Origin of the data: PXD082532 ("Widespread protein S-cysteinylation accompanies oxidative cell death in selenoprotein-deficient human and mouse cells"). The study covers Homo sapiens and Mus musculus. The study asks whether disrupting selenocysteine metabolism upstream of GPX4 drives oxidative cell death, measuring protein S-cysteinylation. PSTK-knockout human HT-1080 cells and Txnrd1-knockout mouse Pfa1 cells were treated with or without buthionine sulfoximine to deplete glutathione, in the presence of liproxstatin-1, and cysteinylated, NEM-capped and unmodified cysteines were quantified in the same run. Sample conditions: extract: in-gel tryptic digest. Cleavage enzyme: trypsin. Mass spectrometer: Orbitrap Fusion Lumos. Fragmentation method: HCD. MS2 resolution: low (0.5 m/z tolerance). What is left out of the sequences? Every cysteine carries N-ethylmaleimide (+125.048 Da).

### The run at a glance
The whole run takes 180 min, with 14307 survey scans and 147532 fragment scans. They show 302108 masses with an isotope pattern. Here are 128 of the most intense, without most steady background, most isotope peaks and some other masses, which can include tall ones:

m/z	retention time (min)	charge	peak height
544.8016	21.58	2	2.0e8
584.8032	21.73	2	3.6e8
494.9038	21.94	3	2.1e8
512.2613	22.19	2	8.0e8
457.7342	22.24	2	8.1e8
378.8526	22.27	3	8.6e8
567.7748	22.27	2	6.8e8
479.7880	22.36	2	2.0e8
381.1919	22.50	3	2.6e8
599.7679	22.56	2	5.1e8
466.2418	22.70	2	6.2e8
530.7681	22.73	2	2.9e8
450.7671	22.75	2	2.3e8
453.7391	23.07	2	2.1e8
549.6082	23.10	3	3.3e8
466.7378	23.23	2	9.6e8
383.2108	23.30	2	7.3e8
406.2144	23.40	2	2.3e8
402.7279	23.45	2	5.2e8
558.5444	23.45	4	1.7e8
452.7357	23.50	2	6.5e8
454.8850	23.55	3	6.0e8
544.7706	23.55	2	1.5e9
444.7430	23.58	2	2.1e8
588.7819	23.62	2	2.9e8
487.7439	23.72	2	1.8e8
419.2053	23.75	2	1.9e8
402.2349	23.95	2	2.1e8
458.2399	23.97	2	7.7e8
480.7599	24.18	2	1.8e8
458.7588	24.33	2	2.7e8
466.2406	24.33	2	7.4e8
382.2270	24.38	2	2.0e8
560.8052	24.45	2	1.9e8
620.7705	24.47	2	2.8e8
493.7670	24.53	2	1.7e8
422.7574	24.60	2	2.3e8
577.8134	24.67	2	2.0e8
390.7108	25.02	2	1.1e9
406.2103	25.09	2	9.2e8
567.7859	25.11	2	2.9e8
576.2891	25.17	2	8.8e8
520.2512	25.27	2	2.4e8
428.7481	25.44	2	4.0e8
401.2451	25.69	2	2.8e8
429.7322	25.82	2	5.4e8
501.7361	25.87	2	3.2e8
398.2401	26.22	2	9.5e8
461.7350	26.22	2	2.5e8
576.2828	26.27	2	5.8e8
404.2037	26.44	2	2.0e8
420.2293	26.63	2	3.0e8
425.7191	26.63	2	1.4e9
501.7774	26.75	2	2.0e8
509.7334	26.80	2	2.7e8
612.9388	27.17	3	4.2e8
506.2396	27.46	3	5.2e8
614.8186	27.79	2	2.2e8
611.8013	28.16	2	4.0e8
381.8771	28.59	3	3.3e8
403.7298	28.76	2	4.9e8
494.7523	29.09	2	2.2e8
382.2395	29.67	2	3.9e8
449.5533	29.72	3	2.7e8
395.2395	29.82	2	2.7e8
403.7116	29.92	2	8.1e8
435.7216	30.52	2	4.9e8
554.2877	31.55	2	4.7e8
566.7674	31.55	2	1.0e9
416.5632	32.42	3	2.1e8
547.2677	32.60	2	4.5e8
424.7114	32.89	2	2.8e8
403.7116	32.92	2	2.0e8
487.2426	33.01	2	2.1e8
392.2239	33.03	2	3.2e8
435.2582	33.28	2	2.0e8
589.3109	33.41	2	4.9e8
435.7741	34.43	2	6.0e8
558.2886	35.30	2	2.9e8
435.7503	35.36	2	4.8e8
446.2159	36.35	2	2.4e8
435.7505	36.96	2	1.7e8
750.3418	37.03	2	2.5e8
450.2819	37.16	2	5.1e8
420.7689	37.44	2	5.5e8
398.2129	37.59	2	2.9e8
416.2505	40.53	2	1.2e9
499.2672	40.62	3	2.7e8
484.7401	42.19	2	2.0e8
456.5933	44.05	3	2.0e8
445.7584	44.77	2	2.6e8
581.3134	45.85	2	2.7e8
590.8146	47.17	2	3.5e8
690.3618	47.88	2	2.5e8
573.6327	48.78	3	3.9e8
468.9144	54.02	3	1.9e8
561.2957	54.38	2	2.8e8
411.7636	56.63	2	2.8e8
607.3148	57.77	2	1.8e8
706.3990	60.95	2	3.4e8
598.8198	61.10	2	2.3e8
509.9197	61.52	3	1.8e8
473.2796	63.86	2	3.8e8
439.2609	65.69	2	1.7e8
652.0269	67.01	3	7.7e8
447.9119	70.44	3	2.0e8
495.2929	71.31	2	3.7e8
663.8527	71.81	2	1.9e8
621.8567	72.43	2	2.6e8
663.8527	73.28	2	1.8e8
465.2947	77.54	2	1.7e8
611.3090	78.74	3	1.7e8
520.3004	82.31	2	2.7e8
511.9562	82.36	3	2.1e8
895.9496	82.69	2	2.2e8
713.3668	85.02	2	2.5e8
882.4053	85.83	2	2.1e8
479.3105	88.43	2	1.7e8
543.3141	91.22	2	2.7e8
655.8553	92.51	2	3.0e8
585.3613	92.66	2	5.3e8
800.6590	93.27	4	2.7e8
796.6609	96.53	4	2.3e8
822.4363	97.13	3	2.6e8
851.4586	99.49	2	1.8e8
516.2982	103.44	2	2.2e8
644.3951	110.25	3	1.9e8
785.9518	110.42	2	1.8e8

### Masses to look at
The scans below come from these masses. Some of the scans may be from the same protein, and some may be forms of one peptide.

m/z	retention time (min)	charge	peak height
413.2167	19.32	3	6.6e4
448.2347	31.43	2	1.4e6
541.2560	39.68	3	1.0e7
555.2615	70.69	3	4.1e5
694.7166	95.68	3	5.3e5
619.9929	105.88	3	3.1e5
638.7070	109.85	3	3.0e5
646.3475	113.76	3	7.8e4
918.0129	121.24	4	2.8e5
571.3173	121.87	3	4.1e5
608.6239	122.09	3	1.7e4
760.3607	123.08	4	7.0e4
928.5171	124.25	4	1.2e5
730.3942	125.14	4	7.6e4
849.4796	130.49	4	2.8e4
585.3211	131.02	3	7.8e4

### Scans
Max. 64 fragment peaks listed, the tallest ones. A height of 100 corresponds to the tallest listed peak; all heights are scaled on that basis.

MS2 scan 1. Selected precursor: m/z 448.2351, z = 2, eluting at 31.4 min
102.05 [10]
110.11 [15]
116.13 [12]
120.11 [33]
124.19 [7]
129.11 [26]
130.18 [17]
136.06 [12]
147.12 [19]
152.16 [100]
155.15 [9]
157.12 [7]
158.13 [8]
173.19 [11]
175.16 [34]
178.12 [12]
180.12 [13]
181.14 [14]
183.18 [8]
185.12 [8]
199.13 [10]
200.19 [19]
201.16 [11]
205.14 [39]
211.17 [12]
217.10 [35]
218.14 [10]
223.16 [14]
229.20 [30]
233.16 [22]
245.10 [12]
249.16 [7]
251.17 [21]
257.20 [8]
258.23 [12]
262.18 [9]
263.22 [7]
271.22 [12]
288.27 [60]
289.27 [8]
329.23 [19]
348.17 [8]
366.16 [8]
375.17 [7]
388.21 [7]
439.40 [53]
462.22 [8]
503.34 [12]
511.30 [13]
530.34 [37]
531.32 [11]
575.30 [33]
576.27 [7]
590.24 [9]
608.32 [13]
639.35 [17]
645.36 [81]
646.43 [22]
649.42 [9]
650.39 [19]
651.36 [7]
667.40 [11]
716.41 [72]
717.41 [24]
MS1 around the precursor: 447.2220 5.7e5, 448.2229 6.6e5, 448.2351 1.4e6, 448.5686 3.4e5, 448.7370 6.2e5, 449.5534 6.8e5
Ranking:
1. (+42.01)-HADLEIR, 85%
Source protein: Major vault protein (MVP, Q14764, Homo sapiens)
Peaks accounted for:
Imm-H 110.11
a1 152.16
y1-H2O 157.12
y1-NH3 158.13
y1 175.16
b1 180.12
a2 223.16
b2-H2O 233.16
b2 251.17
y2-NH3 271.22
y2 288.27
b3-H2O 348.17
b3 366.16
precursor-H2O^2 439.40
y4 530.34
y4 13C 531.32
b5-H2O 590.24
b5 608.32
y5 645.36
y5 13C 646.43
y6 716.41
y6 13C 717.41

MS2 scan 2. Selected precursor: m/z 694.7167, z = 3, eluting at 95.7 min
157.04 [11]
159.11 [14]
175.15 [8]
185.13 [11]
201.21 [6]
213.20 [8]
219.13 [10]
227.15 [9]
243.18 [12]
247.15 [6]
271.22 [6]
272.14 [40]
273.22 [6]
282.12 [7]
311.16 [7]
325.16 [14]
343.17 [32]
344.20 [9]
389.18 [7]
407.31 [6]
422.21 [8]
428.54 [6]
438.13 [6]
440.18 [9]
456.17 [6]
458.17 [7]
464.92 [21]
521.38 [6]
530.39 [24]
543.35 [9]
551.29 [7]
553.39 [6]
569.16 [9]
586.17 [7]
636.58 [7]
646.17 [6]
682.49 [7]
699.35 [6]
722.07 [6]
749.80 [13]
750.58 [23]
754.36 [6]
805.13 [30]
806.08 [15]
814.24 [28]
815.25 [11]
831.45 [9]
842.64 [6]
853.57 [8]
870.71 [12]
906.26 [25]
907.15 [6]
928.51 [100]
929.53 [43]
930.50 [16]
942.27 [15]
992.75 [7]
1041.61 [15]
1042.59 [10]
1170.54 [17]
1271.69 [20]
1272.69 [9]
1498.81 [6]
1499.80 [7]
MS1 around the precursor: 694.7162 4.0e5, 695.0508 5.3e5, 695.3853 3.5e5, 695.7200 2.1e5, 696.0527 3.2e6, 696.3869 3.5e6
Ranking:
1. SAIAIQGGLTELPWDGGLKR, 99%
Source protein: Glycerol-3-phosphate acyltransferase 3 (GPAT3, Q53EU6, Homo sapiens)
Peaks accounted for:
y1-H2O 157.04
y1 175.15
b3 272.14
b4-H2O 325.16
b4 343.17
y8^2 464.92
y5 530.39
y15^3 543.35
y11^2 636.58
y14^2 749.80
y15-H2O^2 or b16^2 805.13
y15^2 814.24
y7 831.45
y16^2 870.71
y17^2 906.26
y8 928.51
y8 13C 929.53
y9 or b11 1041.61
y10 1170.54
y11 1271.69
y11 13C 1272.69
y14 1498.81
y14 13C 1499.80

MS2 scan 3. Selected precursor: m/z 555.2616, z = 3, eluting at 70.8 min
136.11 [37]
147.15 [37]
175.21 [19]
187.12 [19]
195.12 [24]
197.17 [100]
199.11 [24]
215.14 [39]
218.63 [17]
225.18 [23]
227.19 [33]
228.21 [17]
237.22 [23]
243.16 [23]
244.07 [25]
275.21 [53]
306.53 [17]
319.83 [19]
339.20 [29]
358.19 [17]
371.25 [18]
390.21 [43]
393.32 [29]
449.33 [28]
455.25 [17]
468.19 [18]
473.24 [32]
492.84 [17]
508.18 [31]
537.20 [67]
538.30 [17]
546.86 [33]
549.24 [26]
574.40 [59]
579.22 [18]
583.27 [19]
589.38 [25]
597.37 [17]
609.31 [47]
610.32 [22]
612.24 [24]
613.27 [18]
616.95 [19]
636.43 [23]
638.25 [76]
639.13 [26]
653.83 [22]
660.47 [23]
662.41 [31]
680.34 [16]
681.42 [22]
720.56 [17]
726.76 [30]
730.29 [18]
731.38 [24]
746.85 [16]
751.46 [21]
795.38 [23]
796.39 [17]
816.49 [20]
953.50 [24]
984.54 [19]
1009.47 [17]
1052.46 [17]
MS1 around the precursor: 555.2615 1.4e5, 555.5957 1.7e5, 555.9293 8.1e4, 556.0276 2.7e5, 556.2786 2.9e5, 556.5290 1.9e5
Ranking:
1. (+42.01)-VIGHYAGEDATDAFR, 80%
Source protein: Acyl-CoA 6-desaturase (FADS2, O95864, Homo sapiens), if the peptide is right
Peaks accounted for:
Imm-Y 136.11
y1 175.21
y3^2 197.17
b4^2 225.18
a2 227.19
b2-H2O 237.22
y3 393.32
b4 449.33
b9^2 492.84
y4 508.18
b11^2 579.22
y5 609.31
y5 13C 610.32
b5 612.24
b12^2 636.43
y6 680.34
y7 795.38
b9 984.54
y10 1052.46

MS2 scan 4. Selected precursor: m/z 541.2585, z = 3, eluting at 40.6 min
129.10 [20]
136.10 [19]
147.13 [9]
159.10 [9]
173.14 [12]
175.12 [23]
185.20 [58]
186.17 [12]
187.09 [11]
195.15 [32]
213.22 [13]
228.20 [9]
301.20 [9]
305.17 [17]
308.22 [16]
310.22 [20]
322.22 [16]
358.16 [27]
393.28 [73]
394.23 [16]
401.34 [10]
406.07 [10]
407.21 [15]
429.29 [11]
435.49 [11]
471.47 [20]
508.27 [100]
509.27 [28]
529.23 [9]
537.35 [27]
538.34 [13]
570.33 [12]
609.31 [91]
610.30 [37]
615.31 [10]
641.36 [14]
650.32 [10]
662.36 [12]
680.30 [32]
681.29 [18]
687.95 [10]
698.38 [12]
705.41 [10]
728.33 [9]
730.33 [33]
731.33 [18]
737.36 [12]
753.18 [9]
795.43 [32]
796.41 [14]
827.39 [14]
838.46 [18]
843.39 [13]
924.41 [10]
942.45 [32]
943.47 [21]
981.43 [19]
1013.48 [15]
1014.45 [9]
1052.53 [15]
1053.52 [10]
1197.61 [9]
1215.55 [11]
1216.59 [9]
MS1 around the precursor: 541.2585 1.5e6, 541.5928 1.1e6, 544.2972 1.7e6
Ranking:
1. VIGHYAGEDATDAFR, 99%
Source protein: Acyl-CoA 6-desaturase (FADS2, O95864, Homo sapiens)
Peaks accounted for:
Imm-Y 136.10
y1 175.12
a2 185.20
b2-H2O 195.15
b2 213.22
y2-NH3 or y5^2 305.17
y2 322.22
y3 393.28
y3 13C 394.23
b4 407.21
y4 508.27
y4 13C 509.27
b5 570.33
y5 609.31
y5 13C 610.30
b12^2 615.31
b6 641.36
y6-H2O 662.36
y6 680.30
y6 13C 681.29
b7 698.38
y13^2 705.41
y7 795.43
y7 13C 796.41
b8 827.39
y8 924.41
b9 942.45
b9 13C 943.47
y9 981.43
b10 1013.48
b10 13C 1014.45
y10 1052.53
y10 13C 1053.52
y11 1215.55
y11 13C 1216.59

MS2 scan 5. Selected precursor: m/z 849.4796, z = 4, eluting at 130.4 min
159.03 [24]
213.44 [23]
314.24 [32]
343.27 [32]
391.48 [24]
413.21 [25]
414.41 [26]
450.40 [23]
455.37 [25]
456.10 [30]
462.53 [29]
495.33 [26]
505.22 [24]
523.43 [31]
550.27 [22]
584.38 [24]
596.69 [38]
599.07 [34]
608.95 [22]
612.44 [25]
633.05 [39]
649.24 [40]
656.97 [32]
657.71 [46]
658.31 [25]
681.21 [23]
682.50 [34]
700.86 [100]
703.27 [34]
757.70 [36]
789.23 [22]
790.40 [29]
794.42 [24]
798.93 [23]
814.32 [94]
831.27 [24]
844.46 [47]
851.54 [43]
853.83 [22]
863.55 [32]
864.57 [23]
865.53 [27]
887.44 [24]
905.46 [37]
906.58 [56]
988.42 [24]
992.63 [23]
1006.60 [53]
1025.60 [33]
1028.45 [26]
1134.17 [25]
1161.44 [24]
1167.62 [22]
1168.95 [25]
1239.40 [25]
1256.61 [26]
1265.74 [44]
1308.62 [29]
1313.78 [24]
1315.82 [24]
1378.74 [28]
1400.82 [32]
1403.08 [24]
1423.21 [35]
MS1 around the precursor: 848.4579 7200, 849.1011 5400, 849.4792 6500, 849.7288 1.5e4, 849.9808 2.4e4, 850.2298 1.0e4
Ranking:
1. LLCINPPLFEIYQVLLSPTQHHVALIGIK, 90%
Source protein: Nuclear pore complex protein Nup88 (NUP88, Q99567, Homo sapiens)
Peaks accounted for:
b3 455.37
b4-H2O 550.27
y11^2 608.95
y12^2 657.71
b5 682.50
y14^2 757.70
y15^2 814.32
y16^2 863.55
y24^3 905.46
b10 1265.74
y23^2 1308.62
y12 1313.78
b11 1378.74
y13 1400.82

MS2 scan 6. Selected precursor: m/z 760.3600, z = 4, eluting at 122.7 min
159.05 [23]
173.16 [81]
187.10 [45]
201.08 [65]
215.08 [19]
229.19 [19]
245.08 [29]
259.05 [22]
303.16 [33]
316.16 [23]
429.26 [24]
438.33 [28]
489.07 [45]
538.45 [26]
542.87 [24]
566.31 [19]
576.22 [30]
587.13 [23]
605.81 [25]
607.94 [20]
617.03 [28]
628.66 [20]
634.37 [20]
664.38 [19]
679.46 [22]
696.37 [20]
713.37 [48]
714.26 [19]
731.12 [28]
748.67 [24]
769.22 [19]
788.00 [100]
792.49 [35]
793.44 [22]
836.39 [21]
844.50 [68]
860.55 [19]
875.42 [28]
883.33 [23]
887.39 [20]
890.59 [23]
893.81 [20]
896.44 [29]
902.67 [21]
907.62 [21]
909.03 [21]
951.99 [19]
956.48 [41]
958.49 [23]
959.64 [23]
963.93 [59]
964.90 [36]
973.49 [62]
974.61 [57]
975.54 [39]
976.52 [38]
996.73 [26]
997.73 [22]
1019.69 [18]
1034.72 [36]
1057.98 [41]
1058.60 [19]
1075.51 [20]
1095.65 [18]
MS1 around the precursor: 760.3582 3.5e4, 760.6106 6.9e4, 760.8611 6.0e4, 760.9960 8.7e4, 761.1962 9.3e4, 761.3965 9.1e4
Ranking:
1. TIVHDLLTTVEELCDQNEFHGSQER, 99%
Source protein: Tuberin (TSC2, P49815, Homo sapiens)
Peaks accounted for:
a2 187.10
b2 215.08
b5 566.31
y5 576.22
b6 679.46
y6-NH3 696.37
y6 713.37
y6 13C 714.26
y12^2 788.00
b7 792.49
b7 13C 793.44
y13^2 844.50
y7 860.55
y14^2 909.03
y15^2 973.49

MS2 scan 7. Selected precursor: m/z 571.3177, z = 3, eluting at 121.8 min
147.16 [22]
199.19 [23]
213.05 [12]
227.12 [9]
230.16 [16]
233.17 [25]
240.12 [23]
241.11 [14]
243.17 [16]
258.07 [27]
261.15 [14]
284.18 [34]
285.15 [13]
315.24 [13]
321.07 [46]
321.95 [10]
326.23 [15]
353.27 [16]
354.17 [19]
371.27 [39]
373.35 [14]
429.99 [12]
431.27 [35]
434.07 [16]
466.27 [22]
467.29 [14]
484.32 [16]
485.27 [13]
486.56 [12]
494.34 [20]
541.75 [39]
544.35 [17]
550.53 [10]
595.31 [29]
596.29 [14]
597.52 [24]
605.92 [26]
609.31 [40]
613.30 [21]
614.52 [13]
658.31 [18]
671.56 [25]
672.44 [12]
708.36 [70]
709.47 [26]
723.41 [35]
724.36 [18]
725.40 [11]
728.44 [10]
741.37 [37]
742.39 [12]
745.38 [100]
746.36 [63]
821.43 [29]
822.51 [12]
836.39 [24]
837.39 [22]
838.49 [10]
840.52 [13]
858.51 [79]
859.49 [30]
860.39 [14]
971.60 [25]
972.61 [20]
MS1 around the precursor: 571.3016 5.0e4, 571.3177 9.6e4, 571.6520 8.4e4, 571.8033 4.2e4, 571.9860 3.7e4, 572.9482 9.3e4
Ranking:
1. QEIIEQLLSNIFHK, 99%
Source protein: Serine/threonine-protein phosphatase 6 regulatory subunit 3 (PPP6R3, Q5H9R7, Homo sapiens)
Peaks accounted for:
y1 147.16
a2 230.16
b2-H2O 240.12
b2 258.07
y2 284.18
b3-NH3 354.17
b3 371.27
y6^2 373.35
y7^2 429.99
y3 431.27
b4-H2O 466.27
b4 484.32
y8^2 486.56
y4 544.35
y9^2 550.53
b5-H2O 595.31
b5 613.30
y5 658.31
y11^2 671.56
b6-H2O 723.41
b6 741.37
b6 13C 742.39
y6 745.38
y6 13C 746.36
y7 858.51
y7 13C 859.49
y8 971.60

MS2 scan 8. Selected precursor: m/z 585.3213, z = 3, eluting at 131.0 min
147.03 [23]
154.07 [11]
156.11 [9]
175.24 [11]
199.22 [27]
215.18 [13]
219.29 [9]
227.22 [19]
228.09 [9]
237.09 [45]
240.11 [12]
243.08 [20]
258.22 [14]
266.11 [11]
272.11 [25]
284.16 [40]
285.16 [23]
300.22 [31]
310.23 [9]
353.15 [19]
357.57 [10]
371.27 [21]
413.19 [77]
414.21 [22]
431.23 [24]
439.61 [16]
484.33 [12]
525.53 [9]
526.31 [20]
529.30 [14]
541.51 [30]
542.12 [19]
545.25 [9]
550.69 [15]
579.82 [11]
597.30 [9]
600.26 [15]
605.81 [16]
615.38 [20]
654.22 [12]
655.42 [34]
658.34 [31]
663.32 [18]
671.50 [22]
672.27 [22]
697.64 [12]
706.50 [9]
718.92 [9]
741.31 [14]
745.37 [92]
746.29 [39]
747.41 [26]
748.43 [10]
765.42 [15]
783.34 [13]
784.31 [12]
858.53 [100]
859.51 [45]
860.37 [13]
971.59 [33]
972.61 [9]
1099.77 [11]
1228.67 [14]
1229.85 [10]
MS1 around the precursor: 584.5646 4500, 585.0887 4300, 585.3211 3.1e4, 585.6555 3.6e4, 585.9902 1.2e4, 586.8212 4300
Against scan 7, the neutral mass is about 42.01 Da heavier. Recurring here: that scan's y1, y2, y3, y5, y6, y7, y8 and y11^2. Moved by the same mass: that scan's b2 to 300.22, b3 to 413.19, b4 to 526.31, b5 to 655.42, b6 to 783.34.
Ranking:
1. (+42.01)-QEIIEQLLSNIFHK, 90%
Source protein: Serine/threonine-protein phosphatase 6 regulatory subunit 3 (PPP6R3, Q5H9R7, Homo sapiens)
Peaks accounted for:
y1 147.03
y2-H2O 266.11
a2 272.11
y2 284.16
b2 300.22
b3 413.19
y3 431.23
b4 526.31
b10^2 or y10-H2O^2 605.81
b5 655.42
y5 658.34
y11^2 671.50
y6 745.37
y6 13C 746.29
b6-H2O 765.42
b6 783.34
y7 858.53
y7 13C 859.51
y8 971.59
y8 13C 972.61
y10 1228.67
y10 13C 1229.85

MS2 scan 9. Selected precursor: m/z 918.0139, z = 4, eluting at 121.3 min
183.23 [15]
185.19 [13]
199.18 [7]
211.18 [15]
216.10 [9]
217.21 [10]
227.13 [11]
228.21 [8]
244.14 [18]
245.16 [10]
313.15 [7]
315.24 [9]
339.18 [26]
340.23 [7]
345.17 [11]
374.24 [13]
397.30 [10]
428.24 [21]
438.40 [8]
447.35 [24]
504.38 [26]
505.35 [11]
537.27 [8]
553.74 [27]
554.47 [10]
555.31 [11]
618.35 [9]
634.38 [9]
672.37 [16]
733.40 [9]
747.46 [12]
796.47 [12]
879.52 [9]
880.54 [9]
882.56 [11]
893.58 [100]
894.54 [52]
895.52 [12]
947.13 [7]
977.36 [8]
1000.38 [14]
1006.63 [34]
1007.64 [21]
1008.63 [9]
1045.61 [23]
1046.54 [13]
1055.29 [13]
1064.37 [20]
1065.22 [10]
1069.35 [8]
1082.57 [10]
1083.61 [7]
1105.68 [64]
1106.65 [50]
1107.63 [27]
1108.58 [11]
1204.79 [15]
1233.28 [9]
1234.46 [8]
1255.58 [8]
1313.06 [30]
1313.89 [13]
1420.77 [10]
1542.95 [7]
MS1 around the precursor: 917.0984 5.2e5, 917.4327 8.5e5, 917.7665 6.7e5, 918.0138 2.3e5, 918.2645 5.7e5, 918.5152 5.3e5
Ranking:
1. LAQDPFPLYPGEVLEKDITPLQVVLPNTALHLK, 99%
Source protein: Major vault protein (MVP, Q14764, Homo sapiens)
Peaks accounted for:
b2 185.19
y3^2 199.18
b3 313.15
y3 397.30
b4 428.24
y8-H2O^2 438.40
y8^2 447.35
b6 672.37
y7 796.47
y16^2 879.52
b8 882.56
y8 893.58
y8 13C 894.54
y9 1006.63
y9 13C 1007.64
b9 1045.61
b9 13C 1046.54
b19-H2O^2 1055.29
b19^2 1064.37
y10 1105.68
y10 13C 1106.65
y11 1204.79
b22^2 1233.28
y24^2 1313.06
y14 1542.95

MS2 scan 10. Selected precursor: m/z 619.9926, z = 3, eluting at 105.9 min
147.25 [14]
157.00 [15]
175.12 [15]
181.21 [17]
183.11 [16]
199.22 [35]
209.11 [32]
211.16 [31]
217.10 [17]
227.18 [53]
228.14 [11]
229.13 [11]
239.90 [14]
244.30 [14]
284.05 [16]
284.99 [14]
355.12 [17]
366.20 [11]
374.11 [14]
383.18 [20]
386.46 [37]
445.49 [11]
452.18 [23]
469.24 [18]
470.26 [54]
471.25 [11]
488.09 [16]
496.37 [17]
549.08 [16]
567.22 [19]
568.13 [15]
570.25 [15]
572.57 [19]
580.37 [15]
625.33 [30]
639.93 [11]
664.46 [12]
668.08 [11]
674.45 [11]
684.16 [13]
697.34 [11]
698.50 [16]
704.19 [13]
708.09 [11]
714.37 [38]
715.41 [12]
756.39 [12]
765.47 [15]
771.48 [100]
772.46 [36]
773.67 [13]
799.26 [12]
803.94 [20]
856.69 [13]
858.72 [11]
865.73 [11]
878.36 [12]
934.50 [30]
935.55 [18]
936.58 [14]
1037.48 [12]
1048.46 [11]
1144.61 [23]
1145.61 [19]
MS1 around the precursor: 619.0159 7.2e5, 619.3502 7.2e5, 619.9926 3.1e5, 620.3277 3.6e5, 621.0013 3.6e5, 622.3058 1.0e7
Ranking:
1. (+42.01)-LAQDPFPLYPGEVLEK, 90%
Source protein: Major vault protein (MVP, Q14764, Homo sapiens)
Peaks accounted for:
y1 147.25
a2 199.22
b2-H2O 209.11
b2 227.18
y7^2 386.46
b4 470.26
b4 13C 471.25
b5 567.22
y6 674.45
b6-NH3 697.34
b6 714.37
b6 13C 715.41
y7 771.48
y7 13C 772.46
b15^2 856.69
y8 934.50
y8 13C 935.55
y10 1144.61
y10 13C 1145.61

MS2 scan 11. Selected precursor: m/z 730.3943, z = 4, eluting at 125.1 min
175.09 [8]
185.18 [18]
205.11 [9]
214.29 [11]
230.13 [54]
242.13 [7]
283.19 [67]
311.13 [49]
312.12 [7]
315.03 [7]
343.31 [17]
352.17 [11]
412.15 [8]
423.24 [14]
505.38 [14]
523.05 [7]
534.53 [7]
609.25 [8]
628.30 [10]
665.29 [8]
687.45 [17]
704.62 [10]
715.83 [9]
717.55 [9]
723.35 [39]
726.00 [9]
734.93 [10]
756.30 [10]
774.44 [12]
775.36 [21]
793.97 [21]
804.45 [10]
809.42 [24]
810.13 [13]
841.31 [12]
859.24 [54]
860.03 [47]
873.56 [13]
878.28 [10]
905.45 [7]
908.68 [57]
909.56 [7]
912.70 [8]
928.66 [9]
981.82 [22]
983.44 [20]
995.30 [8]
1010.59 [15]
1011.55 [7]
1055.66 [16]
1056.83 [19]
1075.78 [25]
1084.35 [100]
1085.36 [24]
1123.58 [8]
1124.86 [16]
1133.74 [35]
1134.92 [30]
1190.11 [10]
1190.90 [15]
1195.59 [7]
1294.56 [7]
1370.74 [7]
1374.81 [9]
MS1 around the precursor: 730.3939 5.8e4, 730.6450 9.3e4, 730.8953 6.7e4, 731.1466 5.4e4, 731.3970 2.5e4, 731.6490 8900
Ranking:
1. YFTQIVGFFVVEDHILHVTQGLVTR, 99%
Source protein: Exocyst complex component 6 (EXOC6, Q8TAG9, Homo sapiens)
Peaks accounted for:
y1 175.09
a2 283.19
b2 311.13
b3 412.15
y12^2 687.45
b12^2 or b18^3 715.83
y19^3 723.35
precursor-H2O^4 726.00
y20^3 or y7-H2O 756.30
y7 774.44
y21^3 793.97
b7 or y14^2 809.42
y15^2 859.24
y8 873.56
y16^2 908.68
y9 1010.59
y9 13C 1011.55
y18^2 1055.66
y19^2 1084.35
y20-H2O^2 1124.86
y20^2 1133.74
y21^2 1190.11

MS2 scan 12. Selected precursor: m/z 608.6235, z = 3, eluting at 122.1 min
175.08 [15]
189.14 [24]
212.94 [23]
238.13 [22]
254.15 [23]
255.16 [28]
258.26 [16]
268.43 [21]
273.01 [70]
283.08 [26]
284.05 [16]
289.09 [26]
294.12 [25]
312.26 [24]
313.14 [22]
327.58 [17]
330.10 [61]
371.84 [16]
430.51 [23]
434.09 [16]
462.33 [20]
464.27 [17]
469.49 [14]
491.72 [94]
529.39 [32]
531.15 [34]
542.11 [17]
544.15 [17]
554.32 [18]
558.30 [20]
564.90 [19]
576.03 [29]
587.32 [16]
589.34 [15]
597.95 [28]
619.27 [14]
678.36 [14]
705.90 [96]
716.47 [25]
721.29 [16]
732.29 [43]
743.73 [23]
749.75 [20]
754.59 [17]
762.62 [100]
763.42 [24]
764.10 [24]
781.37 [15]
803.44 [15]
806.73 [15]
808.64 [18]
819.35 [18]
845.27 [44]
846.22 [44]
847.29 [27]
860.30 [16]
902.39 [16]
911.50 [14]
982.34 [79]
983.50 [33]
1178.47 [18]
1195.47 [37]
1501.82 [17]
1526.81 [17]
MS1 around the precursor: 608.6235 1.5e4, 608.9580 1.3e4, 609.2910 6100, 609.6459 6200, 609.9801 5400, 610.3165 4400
Ranking:
1. NWLSELVHLTCCR, 99%
Source protein: Glycerol-3-phosphate acyltransferase 3 (GPAT3, Q53EU6, Homo sapiens)
Peaks accounted for:
y1 175.08
a2 273.01
b2-H2O 283.08
y6^2 491.72
y8^2 597.95
y10^2 705.90
y4 732.29
y11^2 762.62
y5 845.27
y6 982.34
y6 13C 983.50

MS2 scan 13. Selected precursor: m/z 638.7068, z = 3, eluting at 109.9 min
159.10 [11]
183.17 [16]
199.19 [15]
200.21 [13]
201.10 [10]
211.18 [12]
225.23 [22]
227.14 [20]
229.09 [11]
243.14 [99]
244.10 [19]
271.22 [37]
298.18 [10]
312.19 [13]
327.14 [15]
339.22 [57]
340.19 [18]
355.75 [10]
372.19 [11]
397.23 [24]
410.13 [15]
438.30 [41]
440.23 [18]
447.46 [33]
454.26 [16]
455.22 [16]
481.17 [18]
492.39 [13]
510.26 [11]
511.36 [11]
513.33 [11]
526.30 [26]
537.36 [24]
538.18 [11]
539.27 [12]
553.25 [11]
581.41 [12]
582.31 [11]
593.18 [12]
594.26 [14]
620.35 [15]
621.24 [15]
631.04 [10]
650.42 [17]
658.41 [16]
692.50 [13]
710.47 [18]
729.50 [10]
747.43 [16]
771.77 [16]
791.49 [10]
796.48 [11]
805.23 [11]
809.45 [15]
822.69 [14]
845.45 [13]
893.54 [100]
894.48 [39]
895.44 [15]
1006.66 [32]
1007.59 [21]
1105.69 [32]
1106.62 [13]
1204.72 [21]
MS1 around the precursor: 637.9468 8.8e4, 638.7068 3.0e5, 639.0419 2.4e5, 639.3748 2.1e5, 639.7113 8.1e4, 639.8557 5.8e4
Against scan 9, the neutral mass is about 1754.93 Da lighter. The peaks in common include that scan's y3, y3^2, y7, y8, y8^2, y9, y10 and y11.
Ranking:
1. (+42.01)-DITPLQVVLPNTALHLK, 70%
Source protein: Major vault protein (MVP, Q14764, Homo sapiens), if the peptide is right
Peaks accounted for:
y3^2 199.19
a2 243.14
b2 271.22
b3 372.19
y3 397.23
y8-H2O^2 438.30
y8^2 447.46
y4-H2O 492.39
y4 510.26
y10^2 553.25
y5 581.41
b6 710.47
b7-H2O 791.49
y7 796.48
b7 809.45
y15^2 822.69
y8 893.54
y8 13C 894.48
y9 1006.66
y9 13C 1007.59
y10 1105.69
y10 13C 1106.62
y11 1204.72

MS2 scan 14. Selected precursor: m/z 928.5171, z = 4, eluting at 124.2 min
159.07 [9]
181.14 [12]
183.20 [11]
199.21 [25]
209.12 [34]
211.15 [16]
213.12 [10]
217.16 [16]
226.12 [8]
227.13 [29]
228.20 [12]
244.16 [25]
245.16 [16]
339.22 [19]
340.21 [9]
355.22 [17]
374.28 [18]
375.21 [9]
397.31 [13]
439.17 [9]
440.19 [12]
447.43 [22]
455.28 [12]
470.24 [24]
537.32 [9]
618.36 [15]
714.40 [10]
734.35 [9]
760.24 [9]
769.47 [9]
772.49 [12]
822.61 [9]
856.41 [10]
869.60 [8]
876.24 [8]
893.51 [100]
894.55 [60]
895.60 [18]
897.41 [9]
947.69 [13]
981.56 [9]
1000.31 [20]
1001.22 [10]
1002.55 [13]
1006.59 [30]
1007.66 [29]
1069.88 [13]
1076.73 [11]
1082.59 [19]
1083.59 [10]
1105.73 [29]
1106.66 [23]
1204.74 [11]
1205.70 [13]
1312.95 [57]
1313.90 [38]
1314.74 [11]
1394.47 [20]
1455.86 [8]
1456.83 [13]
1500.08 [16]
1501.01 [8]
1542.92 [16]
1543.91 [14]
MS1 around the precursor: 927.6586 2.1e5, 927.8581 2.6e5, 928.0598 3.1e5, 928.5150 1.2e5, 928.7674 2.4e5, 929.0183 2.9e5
Ranking:
1. (+42.01)-LAQDPFPLYPGEVLEKDITPLQVVLPNTALHLK, 40%
Source protein: Major vault protein (MVP, Q14764, Homo sapiens), if the peptide is right
Peaks accounted for:
a2 or y3^2 199.21
b2-H2O 209.12
b2 227.13
b3 355.22
y3 397.31
y8^2 447.43
b4 470.24
b6 714.40
y15^2 822.61
y8 893.51
y8 13C 894.55
y9 1006.59
y10 1105.73
y10 13C 1106.66
y11 1204.74
y24^2 1312.95
y25^2 1394.47
y14 1542.92
y14 13C 1543.91

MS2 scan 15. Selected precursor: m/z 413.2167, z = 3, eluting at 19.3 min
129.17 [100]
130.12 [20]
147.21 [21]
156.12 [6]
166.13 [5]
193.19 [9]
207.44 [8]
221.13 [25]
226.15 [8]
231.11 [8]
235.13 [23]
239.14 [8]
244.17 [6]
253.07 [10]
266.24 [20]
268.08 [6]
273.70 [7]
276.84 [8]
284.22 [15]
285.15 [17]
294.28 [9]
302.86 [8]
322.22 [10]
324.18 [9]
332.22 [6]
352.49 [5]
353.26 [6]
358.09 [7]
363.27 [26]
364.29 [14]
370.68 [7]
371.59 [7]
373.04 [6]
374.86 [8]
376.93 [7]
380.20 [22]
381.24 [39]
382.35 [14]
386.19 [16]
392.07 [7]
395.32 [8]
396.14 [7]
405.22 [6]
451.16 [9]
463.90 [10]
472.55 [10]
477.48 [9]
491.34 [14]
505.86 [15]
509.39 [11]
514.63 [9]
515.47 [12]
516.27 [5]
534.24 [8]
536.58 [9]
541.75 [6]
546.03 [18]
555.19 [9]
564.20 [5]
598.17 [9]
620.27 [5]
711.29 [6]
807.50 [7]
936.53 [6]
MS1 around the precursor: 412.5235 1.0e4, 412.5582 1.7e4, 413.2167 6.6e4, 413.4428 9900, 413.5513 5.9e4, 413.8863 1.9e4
Ranking:
1. M(+15.99)HTETIKPHK, 99%
Source protein: Zinc finger protein 384 (ZNF384, Q8TF68, Homo sapiens)
Peaks accounted for:
y1-H2O 129.17
y1 147.21
y2-H2O 266.24
y2 284.22
b2 285.15
y6-H2O^2 353.26
y3-H2O 363.27
y3 381.24
y3 13C 382.35
b3 386.19
y8^2 477.48
y4-H2O 491.34
y4 509.39
y9^2 546.03

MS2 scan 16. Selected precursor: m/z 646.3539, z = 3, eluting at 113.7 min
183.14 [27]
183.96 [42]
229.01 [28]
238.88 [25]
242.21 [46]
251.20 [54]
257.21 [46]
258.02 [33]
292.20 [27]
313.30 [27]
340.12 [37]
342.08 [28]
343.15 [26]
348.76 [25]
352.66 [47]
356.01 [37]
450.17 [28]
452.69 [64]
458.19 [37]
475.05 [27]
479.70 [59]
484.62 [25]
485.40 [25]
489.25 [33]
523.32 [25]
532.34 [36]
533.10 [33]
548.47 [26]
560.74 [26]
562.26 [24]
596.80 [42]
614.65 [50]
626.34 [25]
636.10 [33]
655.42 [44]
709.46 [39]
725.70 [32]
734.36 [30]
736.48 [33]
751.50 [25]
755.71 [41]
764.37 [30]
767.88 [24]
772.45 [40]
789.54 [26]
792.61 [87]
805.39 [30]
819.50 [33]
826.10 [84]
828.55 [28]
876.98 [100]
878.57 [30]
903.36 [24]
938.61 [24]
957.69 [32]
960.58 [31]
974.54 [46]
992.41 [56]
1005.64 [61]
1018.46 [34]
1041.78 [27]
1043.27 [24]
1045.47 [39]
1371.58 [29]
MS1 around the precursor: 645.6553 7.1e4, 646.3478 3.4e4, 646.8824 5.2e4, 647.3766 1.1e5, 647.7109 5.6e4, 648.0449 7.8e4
Ranking: no reliable match

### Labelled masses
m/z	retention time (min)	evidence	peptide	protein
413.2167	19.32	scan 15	M(+15.99)HTETIKPHK	ZNF384
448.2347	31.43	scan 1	(+42.01)-HADLEIR	MVP
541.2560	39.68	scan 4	VIGHYAGEDATDAFR	FADS2
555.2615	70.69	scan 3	(+42.01)-VIGHYAGEDATDAFR (uncertain)	FADS2, if the peptide is right
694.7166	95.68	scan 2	SAIAIQGGLTELPWDGGLKR	GPAT3
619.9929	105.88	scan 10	(+42.01)-LAQDPFPLYPGEVLEK	MVP
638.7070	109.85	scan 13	(+42.01)-DITPLQVVLPNTALHLK (uncertain)	MVP, if the peptide is right
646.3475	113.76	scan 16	unassigned	-
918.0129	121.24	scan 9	LAQDPFPLYPGEVLEKDITPLQVVLPNTALHLK	MVP
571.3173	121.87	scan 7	QEIIEQLLSNIFHK	PPP6R3
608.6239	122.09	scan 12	NWLSELVHLTCCR	GPAT3
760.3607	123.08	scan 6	TIVHDLLTTVEELCDQNEFHGSQER	TSC2
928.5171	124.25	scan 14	(+42.01)-LAQDPFPLYPGEVLEKDITPLQVVLPNTALHLK (only a guess)	MVP, if the peptide is right
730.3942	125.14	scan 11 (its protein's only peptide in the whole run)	YFTQIVGFFVVEDHILHVTQGLVTR	EXOC6 (rests on one peptide)
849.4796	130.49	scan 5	LLCINPPLFEIYQVLLSPTQHHVALIGIK	NUP88
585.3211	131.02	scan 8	(+42.01)-QEIIEQLLSNIFHK	PPP6R3

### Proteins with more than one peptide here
- Scans 1, 9 and 10: 3 peptides of Major vault protein (MVP, Q14764, Homo sapiens). These scans cover residues 85-124 of its 893 residues. Scans 13 and 14 may belong here too.
- Scans 2 and 12: 2 peptides of Glycerol-3-phosphate acyltransferase 3 (GPAT3, Q53EU6, Homo sapiens). These scans cover residues 188-200 and 389-408 of its 434 residues.